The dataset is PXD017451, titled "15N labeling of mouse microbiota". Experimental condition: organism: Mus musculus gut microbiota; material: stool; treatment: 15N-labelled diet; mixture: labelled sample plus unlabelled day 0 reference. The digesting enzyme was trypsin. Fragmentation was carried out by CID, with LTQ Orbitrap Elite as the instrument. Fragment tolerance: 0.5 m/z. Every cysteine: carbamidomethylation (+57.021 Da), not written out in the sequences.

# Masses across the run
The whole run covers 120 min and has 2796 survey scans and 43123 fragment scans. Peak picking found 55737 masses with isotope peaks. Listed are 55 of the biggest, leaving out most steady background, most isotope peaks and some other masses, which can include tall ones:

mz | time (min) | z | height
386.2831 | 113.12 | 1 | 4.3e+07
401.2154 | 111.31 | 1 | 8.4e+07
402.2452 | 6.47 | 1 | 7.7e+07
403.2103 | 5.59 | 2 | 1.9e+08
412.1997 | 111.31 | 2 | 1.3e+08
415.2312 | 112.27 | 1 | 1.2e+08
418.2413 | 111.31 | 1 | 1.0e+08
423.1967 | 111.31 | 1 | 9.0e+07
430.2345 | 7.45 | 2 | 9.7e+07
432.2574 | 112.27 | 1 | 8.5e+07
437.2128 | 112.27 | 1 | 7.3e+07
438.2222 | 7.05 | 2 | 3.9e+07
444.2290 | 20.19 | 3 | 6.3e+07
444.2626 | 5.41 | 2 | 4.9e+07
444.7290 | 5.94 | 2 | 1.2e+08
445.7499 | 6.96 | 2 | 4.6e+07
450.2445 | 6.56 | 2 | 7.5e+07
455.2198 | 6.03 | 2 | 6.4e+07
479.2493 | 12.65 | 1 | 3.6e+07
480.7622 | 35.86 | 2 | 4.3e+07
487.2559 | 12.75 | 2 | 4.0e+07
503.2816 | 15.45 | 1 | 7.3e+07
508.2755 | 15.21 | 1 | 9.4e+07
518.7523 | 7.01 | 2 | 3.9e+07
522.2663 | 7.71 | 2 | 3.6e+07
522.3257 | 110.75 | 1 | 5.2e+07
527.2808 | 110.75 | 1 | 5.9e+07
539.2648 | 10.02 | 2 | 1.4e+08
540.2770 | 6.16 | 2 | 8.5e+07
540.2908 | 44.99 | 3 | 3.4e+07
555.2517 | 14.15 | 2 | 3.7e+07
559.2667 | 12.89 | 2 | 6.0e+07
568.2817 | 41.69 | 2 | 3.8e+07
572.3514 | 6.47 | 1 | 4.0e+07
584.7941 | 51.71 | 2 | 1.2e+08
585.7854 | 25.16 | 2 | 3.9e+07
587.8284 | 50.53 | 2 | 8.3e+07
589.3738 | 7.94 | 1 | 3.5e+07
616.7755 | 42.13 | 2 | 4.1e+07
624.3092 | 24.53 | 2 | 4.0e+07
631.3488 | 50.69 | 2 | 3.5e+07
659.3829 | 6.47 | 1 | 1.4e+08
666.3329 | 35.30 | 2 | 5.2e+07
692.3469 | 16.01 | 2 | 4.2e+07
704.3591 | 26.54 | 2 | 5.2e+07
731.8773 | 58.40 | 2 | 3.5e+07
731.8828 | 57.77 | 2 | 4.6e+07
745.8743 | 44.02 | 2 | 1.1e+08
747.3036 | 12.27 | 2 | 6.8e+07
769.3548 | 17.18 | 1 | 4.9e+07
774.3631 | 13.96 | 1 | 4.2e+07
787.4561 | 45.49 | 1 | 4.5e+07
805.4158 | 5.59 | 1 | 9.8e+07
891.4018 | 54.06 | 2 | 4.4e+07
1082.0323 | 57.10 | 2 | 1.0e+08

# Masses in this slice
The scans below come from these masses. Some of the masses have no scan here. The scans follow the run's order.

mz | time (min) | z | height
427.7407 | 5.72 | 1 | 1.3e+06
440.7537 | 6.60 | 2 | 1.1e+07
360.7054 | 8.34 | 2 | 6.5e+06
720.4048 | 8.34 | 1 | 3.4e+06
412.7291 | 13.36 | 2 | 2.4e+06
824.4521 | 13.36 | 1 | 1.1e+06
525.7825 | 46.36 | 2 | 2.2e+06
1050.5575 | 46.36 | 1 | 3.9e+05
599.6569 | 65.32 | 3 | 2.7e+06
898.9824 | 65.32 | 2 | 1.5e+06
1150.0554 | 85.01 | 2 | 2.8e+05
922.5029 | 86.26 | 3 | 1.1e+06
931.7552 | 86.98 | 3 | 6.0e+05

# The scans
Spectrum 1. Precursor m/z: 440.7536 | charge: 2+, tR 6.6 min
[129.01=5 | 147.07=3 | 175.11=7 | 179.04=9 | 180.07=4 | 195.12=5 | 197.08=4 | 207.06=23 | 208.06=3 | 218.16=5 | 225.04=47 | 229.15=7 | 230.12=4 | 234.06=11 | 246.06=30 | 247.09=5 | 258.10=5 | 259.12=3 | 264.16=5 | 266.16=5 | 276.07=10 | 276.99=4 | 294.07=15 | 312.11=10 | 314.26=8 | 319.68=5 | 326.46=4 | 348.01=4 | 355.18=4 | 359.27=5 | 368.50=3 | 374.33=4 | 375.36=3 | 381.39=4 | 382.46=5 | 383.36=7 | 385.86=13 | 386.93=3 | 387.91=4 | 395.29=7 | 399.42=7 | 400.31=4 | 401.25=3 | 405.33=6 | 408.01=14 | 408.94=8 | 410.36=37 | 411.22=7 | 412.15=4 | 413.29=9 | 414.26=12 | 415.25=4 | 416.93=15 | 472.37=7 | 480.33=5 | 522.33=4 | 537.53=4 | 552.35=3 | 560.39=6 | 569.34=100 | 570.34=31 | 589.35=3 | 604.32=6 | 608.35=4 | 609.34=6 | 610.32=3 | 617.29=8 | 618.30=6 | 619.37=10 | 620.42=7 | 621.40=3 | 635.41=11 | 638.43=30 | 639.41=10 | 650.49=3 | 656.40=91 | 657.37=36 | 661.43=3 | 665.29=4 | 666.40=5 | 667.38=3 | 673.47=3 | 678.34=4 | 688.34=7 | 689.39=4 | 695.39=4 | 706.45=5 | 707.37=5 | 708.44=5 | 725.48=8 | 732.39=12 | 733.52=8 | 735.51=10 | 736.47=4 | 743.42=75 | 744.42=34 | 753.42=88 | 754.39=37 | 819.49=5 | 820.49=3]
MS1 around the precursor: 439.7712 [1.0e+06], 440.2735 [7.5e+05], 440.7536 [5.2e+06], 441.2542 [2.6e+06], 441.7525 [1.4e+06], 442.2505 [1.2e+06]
Fragment assignments: 175.11 is y1 +R; 246.06 is y2 +A; 359.27 is y3 +I; 472.37 is y4 +L; 569.34 is y5 +P; 656.40 is y6 +S; 743.42 is y7 +S; 225.04 is b2 +HS; 312.11 is b3 +S; 522.33 is b5 +PL; 635.41 is b6 +I; 706.45 is b7 +A; 229.15 is y2-NH3; 552.35 is y5-NH3; 207.06 is b2-H2O; 294.07 is b3-H2O; 617.29 is b6-H2O; 688.34 is b7-H2O; 197.08 is a2; 570.34 is y5 isotope; 657.37 is y6 isotope; 689.39 is b7-H2O isotope; 744.42 is y7 isotope
Leading candidate: HSSPLIAR
Estimated confidence: confident
Other candidates: none in contention

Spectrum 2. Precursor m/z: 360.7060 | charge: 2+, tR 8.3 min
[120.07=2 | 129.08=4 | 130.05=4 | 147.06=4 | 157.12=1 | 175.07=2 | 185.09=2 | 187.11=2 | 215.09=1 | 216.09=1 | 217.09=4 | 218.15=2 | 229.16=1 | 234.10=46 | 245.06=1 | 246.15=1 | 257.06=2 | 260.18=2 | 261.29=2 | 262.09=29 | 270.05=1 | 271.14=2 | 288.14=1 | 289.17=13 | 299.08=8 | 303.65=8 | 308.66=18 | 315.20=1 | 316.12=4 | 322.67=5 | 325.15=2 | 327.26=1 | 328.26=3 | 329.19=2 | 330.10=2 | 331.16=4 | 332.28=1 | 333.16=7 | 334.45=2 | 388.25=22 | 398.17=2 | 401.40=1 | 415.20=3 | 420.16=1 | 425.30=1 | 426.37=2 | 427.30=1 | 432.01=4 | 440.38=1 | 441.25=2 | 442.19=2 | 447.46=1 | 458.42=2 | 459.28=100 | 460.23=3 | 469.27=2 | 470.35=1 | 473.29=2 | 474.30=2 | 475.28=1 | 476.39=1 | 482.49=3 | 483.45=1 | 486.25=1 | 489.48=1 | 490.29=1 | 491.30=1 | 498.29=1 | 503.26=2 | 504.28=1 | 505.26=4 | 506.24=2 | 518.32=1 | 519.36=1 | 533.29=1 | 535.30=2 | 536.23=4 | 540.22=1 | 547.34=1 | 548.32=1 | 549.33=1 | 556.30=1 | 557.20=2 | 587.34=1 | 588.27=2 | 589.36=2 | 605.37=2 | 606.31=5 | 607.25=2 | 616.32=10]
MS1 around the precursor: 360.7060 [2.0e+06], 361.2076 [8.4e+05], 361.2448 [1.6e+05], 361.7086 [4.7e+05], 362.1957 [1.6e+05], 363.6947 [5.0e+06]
Fragment assignments: 147.06 is y1 +K; 218.15 is y2 +A; 289.17 is y3 +A; 388.25 is y4 +V; 459.28 is y5 +A; 606.31 is y6 +F; 303.65 is y6 2+; 262.09 is b2 +NF; 333.16 is b3 +A; 129.08 is y1-H2O; 441.25 is y5-H2O; 589.36 is y6-NH3; 316.12 is b3-NH3; 415.20 is b4-NH3; 234.10 is a2; 120.07 is imm(F); 460.23 is y5 isotope; 607.25 is y6 isotope
Leading candidate: NFAVAAK
Estimated confidence: confident
Other candidates: none in contention

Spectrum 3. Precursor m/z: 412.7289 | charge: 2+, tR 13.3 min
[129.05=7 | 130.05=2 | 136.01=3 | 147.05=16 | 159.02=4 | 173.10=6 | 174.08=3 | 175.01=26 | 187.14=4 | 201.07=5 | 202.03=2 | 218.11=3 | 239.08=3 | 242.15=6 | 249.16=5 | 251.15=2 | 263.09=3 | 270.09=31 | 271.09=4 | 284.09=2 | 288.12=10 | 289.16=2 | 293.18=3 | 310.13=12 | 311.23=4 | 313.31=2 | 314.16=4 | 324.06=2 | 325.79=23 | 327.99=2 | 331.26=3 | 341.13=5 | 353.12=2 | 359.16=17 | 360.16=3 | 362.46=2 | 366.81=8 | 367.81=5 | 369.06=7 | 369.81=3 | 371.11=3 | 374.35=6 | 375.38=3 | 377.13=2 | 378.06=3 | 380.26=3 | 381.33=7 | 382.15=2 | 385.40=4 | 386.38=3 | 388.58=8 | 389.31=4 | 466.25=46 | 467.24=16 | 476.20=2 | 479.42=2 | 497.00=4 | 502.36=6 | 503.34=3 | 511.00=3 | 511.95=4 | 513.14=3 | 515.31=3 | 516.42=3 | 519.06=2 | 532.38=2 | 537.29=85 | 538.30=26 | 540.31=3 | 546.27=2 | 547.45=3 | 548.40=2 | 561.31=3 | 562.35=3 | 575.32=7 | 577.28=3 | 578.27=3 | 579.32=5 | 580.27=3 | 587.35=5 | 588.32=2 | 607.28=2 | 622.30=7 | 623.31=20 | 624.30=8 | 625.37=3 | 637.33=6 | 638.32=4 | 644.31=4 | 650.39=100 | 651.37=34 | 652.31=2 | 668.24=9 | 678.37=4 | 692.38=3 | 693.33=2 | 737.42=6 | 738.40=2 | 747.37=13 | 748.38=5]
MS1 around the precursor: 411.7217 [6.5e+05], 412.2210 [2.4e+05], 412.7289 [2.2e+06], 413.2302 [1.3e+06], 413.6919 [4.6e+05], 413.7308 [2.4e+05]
Fragment assignments: 310.13 is y2 +YK; 466.25 is y4 +GV; 537.29 is y5 +A; 650.39 is y6 +L; 325.79 is y6 2+; 737.42 is y7 +S; 175.01 is b2 +SS; 288.12 is b3 +L; 359.16 is b4 +A; 515.31 is b6 +GV; 678.37 is b7 +Y; 270.09 is b3-H2O; 341.13 is b4-H2O; 147.05 is y1 or a2; 136.01 is imm(Y); 360.16 is b4 isotope; 467.24 is y4 isotope; 538.30 is y5 isotope; 651.37 is y6 isotope; 738.40 is y7 isotope
Leading candidate: SSLAGVYK
Estimated confidence: confident
Other candidates: none in contention

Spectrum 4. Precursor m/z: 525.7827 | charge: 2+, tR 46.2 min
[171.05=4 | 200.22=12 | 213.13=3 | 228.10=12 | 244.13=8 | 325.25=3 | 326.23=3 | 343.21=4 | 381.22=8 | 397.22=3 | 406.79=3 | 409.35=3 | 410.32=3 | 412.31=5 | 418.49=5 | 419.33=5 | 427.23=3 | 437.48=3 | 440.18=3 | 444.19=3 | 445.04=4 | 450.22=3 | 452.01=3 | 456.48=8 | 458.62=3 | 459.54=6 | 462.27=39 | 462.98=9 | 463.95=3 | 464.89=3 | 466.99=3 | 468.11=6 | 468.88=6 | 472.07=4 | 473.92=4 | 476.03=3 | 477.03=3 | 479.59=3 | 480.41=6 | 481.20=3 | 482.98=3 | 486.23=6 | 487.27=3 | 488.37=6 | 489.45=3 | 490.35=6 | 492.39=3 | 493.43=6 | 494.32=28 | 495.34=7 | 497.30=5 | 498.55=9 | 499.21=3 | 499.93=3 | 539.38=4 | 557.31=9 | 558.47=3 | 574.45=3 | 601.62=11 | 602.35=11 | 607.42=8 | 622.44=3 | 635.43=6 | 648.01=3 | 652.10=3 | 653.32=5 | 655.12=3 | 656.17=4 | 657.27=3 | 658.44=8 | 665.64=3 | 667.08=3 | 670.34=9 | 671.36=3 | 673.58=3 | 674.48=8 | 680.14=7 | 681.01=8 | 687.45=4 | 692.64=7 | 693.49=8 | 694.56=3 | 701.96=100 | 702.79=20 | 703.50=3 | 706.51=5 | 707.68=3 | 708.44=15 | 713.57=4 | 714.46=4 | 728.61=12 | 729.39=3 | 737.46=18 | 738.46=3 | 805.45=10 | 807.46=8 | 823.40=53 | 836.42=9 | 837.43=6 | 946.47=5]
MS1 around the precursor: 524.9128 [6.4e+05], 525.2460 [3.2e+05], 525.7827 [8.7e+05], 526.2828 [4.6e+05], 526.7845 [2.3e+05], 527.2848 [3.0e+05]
Fragment assignments: 244.13 is y2 +PQ; 381.22 is y3 +H; 494.32 is y4 +L; 607.42 is y5 +L; 708.44 is y6 +T; 823.40 is y7 +D; 228.10 is b2 +NL; 343.21 is b3 +D; 444.19 is b4 +T; 557.31 is b5 +L; 670.34 is b6 +L; 807.46 is b7 +H; 805.45 is y7-H2O; 325.25 is b3-H2O; 427.23 is b4-NH3; 539.38 is b5-H2O; 200.22 is a2; 495.34 is y4 isotope; 558.47 is b5 isotope; 671.36 is b6 isotope
Leading candidate: NLDTLLHPQ
Estimated confidence: confident
Other candidates: none in contention

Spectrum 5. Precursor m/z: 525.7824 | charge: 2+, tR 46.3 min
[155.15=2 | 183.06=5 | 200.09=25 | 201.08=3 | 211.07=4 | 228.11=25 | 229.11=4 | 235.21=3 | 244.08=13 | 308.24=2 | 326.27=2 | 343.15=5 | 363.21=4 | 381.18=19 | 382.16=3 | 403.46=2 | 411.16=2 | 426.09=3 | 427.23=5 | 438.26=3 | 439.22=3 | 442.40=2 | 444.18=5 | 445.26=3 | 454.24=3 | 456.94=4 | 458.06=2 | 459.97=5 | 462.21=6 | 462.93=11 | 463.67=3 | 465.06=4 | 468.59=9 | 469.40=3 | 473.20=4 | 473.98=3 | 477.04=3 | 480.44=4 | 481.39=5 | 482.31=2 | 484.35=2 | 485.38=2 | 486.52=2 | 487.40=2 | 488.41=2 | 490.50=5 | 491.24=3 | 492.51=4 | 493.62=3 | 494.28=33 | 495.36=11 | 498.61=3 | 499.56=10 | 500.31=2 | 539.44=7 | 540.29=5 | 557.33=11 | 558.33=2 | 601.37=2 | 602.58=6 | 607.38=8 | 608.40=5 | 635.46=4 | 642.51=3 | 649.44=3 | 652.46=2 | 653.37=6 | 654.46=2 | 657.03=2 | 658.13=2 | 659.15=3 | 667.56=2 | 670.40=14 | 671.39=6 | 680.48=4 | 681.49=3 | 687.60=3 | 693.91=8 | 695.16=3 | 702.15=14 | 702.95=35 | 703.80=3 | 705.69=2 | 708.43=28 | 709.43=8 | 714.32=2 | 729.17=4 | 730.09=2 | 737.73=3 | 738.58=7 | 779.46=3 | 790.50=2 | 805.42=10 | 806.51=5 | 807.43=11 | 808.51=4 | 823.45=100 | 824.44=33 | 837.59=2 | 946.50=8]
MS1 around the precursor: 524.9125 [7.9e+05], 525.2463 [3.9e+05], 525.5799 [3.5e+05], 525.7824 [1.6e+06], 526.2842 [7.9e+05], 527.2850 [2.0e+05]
Same precursor as scan 4 and at about the same time. The peaks in common include scan 4's b6, b7, y2, y3, y4, y5, y6 and y7.
Fragment assignments: 244.08 is y2 +PQ; 381.18 is y3 +H; 494.28 is y4 +L; 607.38 is y5 +L; 708.43 is y6 +T; 823.45 is y7 +D; 228.11 is b2 +NL; 343.15 is b3 +D; 444.18 is b4 +T; 557.33 is b5 +L; 670.40 is b6 +L; 807.43 is b7 +H; 363.21 is y3-H2O; 805.42 is y7-H2O; 211.07 is b2-NH3; 427.23 is b4-NH3; 652.46 is b6-H2O; 653.37 is b6-NH3; 200.09 is a2; 382.16 is y3 isotope; 495.36 is y4 isotope; 558.33 is b5 isotope; 654.46 is b6-NH3 isotope; 671.39 is b6 isotope; 709.43 is y6 isotope; 808.51 is b7 isotope; 824.44 is y7 isotope
Leading candidate: NLDTLLHPQ
Estimated confidence: confident
Other candidates: none in contention

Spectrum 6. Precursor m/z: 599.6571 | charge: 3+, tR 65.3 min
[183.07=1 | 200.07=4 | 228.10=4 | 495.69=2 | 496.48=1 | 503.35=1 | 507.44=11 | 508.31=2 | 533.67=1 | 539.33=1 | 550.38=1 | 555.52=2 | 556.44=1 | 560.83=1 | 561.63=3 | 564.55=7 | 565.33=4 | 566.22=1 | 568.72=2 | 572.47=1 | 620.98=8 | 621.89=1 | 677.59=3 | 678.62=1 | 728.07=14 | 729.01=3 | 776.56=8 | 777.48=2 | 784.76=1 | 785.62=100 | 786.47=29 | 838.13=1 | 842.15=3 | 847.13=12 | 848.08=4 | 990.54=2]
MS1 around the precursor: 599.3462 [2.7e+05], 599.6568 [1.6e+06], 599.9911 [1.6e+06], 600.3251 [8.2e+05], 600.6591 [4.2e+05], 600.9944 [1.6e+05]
Fragment assignments: 990.54 is y9; 495.69 is y9 2+; 564.55 is y10 2+ +H; 620.98 is y11 2+ +L; 677.59 is y12 2+ +L; 728.07 is y13 2+ +T; 785.62 is y14 2+ +D; 842.15 is y15 2+ +L; 228.10 is b2 +NL; 555.52 is y10-H2O 2+; 776.56 is y14-H2O 2+; 200.07 is a2
Leading candidate: NLDTLLHPQFDTAALK
Estimated confidence: confident
Other candidates: none in contention

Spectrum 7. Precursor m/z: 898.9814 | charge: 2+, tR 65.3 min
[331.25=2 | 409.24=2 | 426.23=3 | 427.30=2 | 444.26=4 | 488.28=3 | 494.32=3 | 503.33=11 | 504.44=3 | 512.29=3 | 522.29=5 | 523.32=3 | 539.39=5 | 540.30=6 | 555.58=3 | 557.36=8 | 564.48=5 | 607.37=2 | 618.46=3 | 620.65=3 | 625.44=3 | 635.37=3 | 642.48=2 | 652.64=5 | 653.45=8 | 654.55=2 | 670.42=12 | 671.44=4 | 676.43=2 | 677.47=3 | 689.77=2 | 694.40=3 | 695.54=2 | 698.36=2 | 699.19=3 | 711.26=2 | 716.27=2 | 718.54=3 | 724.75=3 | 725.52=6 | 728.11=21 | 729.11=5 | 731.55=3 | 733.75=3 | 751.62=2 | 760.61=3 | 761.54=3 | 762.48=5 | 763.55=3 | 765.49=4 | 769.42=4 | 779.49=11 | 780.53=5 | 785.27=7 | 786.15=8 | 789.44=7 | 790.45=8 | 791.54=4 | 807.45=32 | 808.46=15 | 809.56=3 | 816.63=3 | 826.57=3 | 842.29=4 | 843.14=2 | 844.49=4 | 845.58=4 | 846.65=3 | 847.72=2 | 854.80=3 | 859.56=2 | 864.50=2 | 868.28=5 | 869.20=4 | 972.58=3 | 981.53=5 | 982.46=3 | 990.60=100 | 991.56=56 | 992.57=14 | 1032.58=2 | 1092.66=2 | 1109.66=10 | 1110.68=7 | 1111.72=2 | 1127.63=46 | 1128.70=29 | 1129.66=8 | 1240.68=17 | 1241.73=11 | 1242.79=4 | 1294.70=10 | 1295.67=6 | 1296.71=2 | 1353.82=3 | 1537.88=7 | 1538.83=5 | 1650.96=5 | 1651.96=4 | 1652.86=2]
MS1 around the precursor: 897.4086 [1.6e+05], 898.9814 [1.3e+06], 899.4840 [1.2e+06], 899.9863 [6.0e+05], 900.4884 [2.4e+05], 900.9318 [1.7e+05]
The same neutral mass as scan 6, in a different charge state and at about the same time. Recurring here: that scan's y9, y12 2+ and y13 2+.
Fragment assignments: 331.25 is y3 +ALK; 503.33 is y5 +TA; 618.46 is y6 +D; 765.49 is y7 +F; 990.60 is y9 +PQ; 1127.63 is y10 +H; 1240.68 is y11 +L; 1353.82 is y12 +L; 677.47 is y12 2+; 728.11 is y13 2+ +T; 444.26 is b4; 557.36 is b5 +L; 670.42 is b6 +L; 807.45 is b7 +H; 1032.58 is b9 +PQ; 1294.70 is b11 +FD; 1537.88 is b14 +TAA; 1650.96 is b15 +L; 972.58 is y9-H2O; 1109.66 is y10-H2O; 426.23 is b4-H2O; 539.39 is b5-H2O; 540.30 is b5-NH3; 653.45 is b6-NH3; 789.44 is b7-H2O; 790.45 is b7-NH3; 642.48 is a6; 779.49 is a7; 504.44 is y5 isotope; 654.55 is b6-NH3 isotope; 671.44 is b6 isotope; 791.54 is b7-NH3 isotope; 808.46 is b7 isotope; 991.56 is y9 isotope; 1128.70 is y10 isotope; 1241.73 is y11 isotope; 1295.67 is b11 isotope; 1538.83 is b14 isotope; 1651.96 is b15 isotope
Leading candidate: NLDTLLHPQFDTAALK
Estimated confidence: confident
Other candidates: none in contention

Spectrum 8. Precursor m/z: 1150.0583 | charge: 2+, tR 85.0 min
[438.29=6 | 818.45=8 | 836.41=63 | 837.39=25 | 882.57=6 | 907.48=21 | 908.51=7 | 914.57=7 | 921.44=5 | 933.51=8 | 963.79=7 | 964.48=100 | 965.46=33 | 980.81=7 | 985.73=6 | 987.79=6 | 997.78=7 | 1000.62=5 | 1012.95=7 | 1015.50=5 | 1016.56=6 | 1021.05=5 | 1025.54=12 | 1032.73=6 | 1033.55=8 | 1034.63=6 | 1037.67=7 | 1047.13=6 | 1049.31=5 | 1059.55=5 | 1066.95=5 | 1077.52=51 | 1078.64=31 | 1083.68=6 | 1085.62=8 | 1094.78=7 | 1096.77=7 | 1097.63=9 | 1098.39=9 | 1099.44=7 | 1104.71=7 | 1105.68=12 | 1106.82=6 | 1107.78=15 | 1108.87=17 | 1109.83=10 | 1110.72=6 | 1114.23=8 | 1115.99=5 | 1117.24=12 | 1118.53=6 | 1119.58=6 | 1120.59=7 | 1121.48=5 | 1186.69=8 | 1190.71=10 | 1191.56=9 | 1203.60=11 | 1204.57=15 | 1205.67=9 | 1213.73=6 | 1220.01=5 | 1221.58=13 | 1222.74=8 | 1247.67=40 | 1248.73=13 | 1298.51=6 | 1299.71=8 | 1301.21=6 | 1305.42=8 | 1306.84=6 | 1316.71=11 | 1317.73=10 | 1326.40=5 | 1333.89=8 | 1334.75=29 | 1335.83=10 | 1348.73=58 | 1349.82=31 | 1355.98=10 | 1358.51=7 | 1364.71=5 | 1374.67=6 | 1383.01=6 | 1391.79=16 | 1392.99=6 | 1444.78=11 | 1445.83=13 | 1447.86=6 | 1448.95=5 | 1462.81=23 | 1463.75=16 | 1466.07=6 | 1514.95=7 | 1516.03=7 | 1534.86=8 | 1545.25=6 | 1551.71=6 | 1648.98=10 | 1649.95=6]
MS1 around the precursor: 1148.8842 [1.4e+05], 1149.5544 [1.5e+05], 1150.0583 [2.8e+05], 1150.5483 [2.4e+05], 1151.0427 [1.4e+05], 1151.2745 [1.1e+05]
Fragment assignments: 438.29 is y4; 836.41 is y7 +PWD; 907.48 is y8 +A; 964.48 is y9 +G; 1077.52 is y10 +I; 1190.71 is y11 +L; 1247.67 is y12 +G; 1348.73 is y13 +T; 1447.86 is y14 +V; 1534.86 is y15 +S; 1648.98 is y16 +N; 1221.58 is b11; 1334.75 is b12 +I; 1391.79 is b13 +G; 1462.81 is b14 +A; 818.45 is y7-H2O; 1059.55 is y10-H2O; 933.51 is b8-NH3; 1033.55 is b9-H2O; 1203.60 is b11-H2O; 1204.57 is b11-NH3; 1316.71 is b12-H2O; 1374.67 is b13-NH3; 1444.78 is b14-H2O; 837.39 is y7 isotope; 908.51 is y8 isotope; 965.46 is y9 isotope; 1034.63 is b9-H2O isotope; 1078.64 is y10 isotope; 1191.56 is y11 isotope; 1205.67 is b11-NH3 isotope; 1222.74 is b11 isotope; 1248.73 is y12 isotope; 1317.73 is b12-H2O isotope; 1335.83 is b12 isotope; 1349.82 is y13 isotope; 1448.95 is y14 isotope; 1463.75 is b14 isotope; 1649.95 is y16 isotope
Leading candidate: EYDELNSVTGLIGAPWDAGYK as its M+1 isotope
Estimated confidence: probable
Other candidates: none in contention

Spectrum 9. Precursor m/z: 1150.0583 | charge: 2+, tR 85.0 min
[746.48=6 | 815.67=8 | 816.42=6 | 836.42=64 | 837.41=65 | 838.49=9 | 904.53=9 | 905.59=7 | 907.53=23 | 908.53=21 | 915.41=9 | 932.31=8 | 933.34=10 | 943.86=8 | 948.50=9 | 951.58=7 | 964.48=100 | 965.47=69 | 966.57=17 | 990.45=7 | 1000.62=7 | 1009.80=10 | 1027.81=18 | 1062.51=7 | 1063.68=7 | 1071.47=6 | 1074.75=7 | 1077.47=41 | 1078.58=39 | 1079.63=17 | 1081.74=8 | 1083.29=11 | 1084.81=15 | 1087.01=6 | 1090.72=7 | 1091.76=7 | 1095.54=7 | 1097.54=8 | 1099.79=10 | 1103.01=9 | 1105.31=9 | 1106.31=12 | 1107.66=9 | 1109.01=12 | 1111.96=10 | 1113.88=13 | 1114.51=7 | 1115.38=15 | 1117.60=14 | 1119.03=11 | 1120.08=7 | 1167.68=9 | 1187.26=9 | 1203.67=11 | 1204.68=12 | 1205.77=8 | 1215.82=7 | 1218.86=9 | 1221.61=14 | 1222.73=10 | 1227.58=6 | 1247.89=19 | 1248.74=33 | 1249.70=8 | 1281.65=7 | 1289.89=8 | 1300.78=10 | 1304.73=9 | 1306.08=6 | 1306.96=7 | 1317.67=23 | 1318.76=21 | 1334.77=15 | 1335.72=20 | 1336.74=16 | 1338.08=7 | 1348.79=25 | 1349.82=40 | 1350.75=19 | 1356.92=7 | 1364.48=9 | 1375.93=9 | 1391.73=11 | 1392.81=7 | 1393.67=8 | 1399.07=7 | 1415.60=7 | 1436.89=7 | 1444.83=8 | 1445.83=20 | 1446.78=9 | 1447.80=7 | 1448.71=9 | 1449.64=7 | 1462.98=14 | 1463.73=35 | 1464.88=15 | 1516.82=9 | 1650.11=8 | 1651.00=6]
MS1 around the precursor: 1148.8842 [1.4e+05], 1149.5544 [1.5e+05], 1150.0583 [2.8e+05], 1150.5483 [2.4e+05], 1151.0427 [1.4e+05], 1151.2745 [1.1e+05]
Fragment assignments: 836.42 is y7; 907.53 is y8 +A; 964.48 is y9 +G; 1077.47 is y10 +I; 1247.89 is y12 +GL; 1348.79 is y13 +T; 1221.61 is b11; 1334.77 is b12 +I; 1391.73 is b13 +G; 1462.98 is b14 +A; 1516.82 is y15-H2O; 746.48 is b6-H2O; 933.34 is b8-NH3; 1203.67 is b11-H2O; 1204.68 is b11-NH3; 1317.67 is b12-NH3; 1444.83 is b14-H2O; 1445.83 is b14-NH3; 965.47 is y9 isotope; 1205.77 is b11-NH3 isotope; 1222.73 is b11 isotope; 1318.76 is b12-NH3 isotope; 1392.81 is b13 isotope; 1446.78 is b14-NH3 isotope
Leading candidate: EYDELNSVTGLIGAPWDAGYK as its M+1 isotope
Estimated confidence: probable
Other candidates: EYDELN[+0.9840]SVTGLIGAPWDAGYK (unlikely)
A deamidated peptide is hard to tell from a heavier isotope of the unmodified one.

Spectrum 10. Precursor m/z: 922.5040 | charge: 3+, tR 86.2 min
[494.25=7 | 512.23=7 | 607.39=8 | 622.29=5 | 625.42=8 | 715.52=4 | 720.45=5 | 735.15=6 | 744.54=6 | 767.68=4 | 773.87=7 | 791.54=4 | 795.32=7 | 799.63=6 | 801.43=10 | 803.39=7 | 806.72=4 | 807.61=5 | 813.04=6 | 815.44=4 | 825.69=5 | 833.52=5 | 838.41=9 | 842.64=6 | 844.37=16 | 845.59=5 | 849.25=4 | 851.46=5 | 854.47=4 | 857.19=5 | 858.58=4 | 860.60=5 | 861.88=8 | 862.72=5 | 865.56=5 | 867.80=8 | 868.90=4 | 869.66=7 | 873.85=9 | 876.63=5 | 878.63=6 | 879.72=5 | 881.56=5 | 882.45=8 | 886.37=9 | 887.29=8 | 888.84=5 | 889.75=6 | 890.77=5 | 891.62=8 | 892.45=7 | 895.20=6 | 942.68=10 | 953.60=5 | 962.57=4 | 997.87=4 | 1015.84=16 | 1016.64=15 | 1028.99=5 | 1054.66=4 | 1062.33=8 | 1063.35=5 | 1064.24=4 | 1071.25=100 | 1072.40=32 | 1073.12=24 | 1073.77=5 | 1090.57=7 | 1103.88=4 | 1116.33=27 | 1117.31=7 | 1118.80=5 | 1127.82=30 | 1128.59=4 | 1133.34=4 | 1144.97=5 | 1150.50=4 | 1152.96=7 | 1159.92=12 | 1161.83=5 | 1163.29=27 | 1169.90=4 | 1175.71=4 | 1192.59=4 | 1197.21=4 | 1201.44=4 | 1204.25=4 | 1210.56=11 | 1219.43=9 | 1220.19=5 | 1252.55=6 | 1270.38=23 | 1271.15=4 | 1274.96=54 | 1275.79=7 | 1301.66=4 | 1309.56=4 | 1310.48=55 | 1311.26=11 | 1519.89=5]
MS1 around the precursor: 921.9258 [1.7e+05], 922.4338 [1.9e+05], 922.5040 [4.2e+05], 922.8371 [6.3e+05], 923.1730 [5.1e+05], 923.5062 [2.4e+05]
Fragment assignments: 622.29 is y6; 882.45 is y8 +FL; 1071.25 is y19 2+; 1127.82 is y20 2+ +I; 1163.29 is y21 2+ +A; 1219.43 is y22 2+ +L; 1270.38 is y23 2+ +T; 512.23 is b5; 625.42 is b6 +I; 942.68 is b17 2+; 1015.84 is b18 2+ +F; 1159.92 is b21 2+ +LSS; 1274.96 is b23 2+ +TE; 1310.48 is b24 2+ +A; 873.85 is b24 3+; 607.39 is b6-H2O; 1116.33 is b20 2+ or y10; 1210.56 is b22 2+ or y22-H2O 2+
Leading candidate: LITLAIPVNKPGRFESFFLSSTEAQ
Estimated confidence: confident
Other candidates: none in contention

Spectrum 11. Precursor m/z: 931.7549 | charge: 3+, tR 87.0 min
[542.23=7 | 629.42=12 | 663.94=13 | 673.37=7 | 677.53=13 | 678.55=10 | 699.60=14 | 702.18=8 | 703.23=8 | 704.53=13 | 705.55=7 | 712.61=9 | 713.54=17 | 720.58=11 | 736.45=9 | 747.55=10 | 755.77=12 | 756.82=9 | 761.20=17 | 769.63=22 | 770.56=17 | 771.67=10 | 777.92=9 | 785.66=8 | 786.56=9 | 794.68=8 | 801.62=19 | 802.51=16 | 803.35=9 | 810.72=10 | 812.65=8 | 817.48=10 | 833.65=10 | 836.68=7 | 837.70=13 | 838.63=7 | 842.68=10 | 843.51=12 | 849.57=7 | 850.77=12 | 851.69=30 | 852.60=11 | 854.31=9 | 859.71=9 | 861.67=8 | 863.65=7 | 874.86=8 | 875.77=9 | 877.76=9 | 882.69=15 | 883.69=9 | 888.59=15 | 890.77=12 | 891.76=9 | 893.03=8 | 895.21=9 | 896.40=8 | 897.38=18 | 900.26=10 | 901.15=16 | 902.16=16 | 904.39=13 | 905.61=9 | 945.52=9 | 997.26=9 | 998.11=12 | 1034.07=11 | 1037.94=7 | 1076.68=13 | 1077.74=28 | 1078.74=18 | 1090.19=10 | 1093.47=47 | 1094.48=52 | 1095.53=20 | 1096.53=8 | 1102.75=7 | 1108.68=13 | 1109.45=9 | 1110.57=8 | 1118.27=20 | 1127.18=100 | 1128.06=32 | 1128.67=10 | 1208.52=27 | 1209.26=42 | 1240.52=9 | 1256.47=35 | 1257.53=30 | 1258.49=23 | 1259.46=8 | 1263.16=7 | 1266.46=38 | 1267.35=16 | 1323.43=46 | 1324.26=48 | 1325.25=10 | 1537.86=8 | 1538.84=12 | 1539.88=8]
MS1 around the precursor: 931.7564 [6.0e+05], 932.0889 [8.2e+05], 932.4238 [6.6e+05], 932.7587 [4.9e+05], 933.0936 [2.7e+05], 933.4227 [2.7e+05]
Fragment assignments: 542.23 is y4; 1093.47 is y9; 1256.47 is y10 +Y; 859.71 is y14 2+; 997.26 is y16 2+ +FQ; 1076.68 is b9; 677.53 is b11 2+ +NY; 1537.86 is b13 +AL; 769.63 is b13 2+; 1257.53 is y10 isotope
Leading candidate: DRDIAMVFQNYALYPHMSVYDNM
Estimated confidence: confident
Other candidates: none in contention

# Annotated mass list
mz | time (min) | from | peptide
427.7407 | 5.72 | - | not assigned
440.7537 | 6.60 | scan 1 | HSSPLIAR
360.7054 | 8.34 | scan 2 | NFAVAAK
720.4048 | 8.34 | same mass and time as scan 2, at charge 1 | NFAVAAK
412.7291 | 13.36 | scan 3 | SSLAGVYK
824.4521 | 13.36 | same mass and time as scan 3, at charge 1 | SSLAGVYK
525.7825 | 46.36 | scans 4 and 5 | NLDTLLHPQ
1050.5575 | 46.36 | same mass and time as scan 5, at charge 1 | NLDTLLHPQ
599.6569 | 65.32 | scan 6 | NLDTLLHPQFDTAALK
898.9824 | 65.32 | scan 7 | NLDTLLHPQFDTAALK
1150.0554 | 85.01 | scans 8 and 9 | EYDELNSVTGLIGAPWDAGYK as its M+1 isotope
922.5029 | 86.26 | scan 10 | LITLAIPVNKPGRFESFFLSSTEAQ
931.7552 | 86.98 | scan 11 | DRDIAMVFQNYALYPHMSVYDNM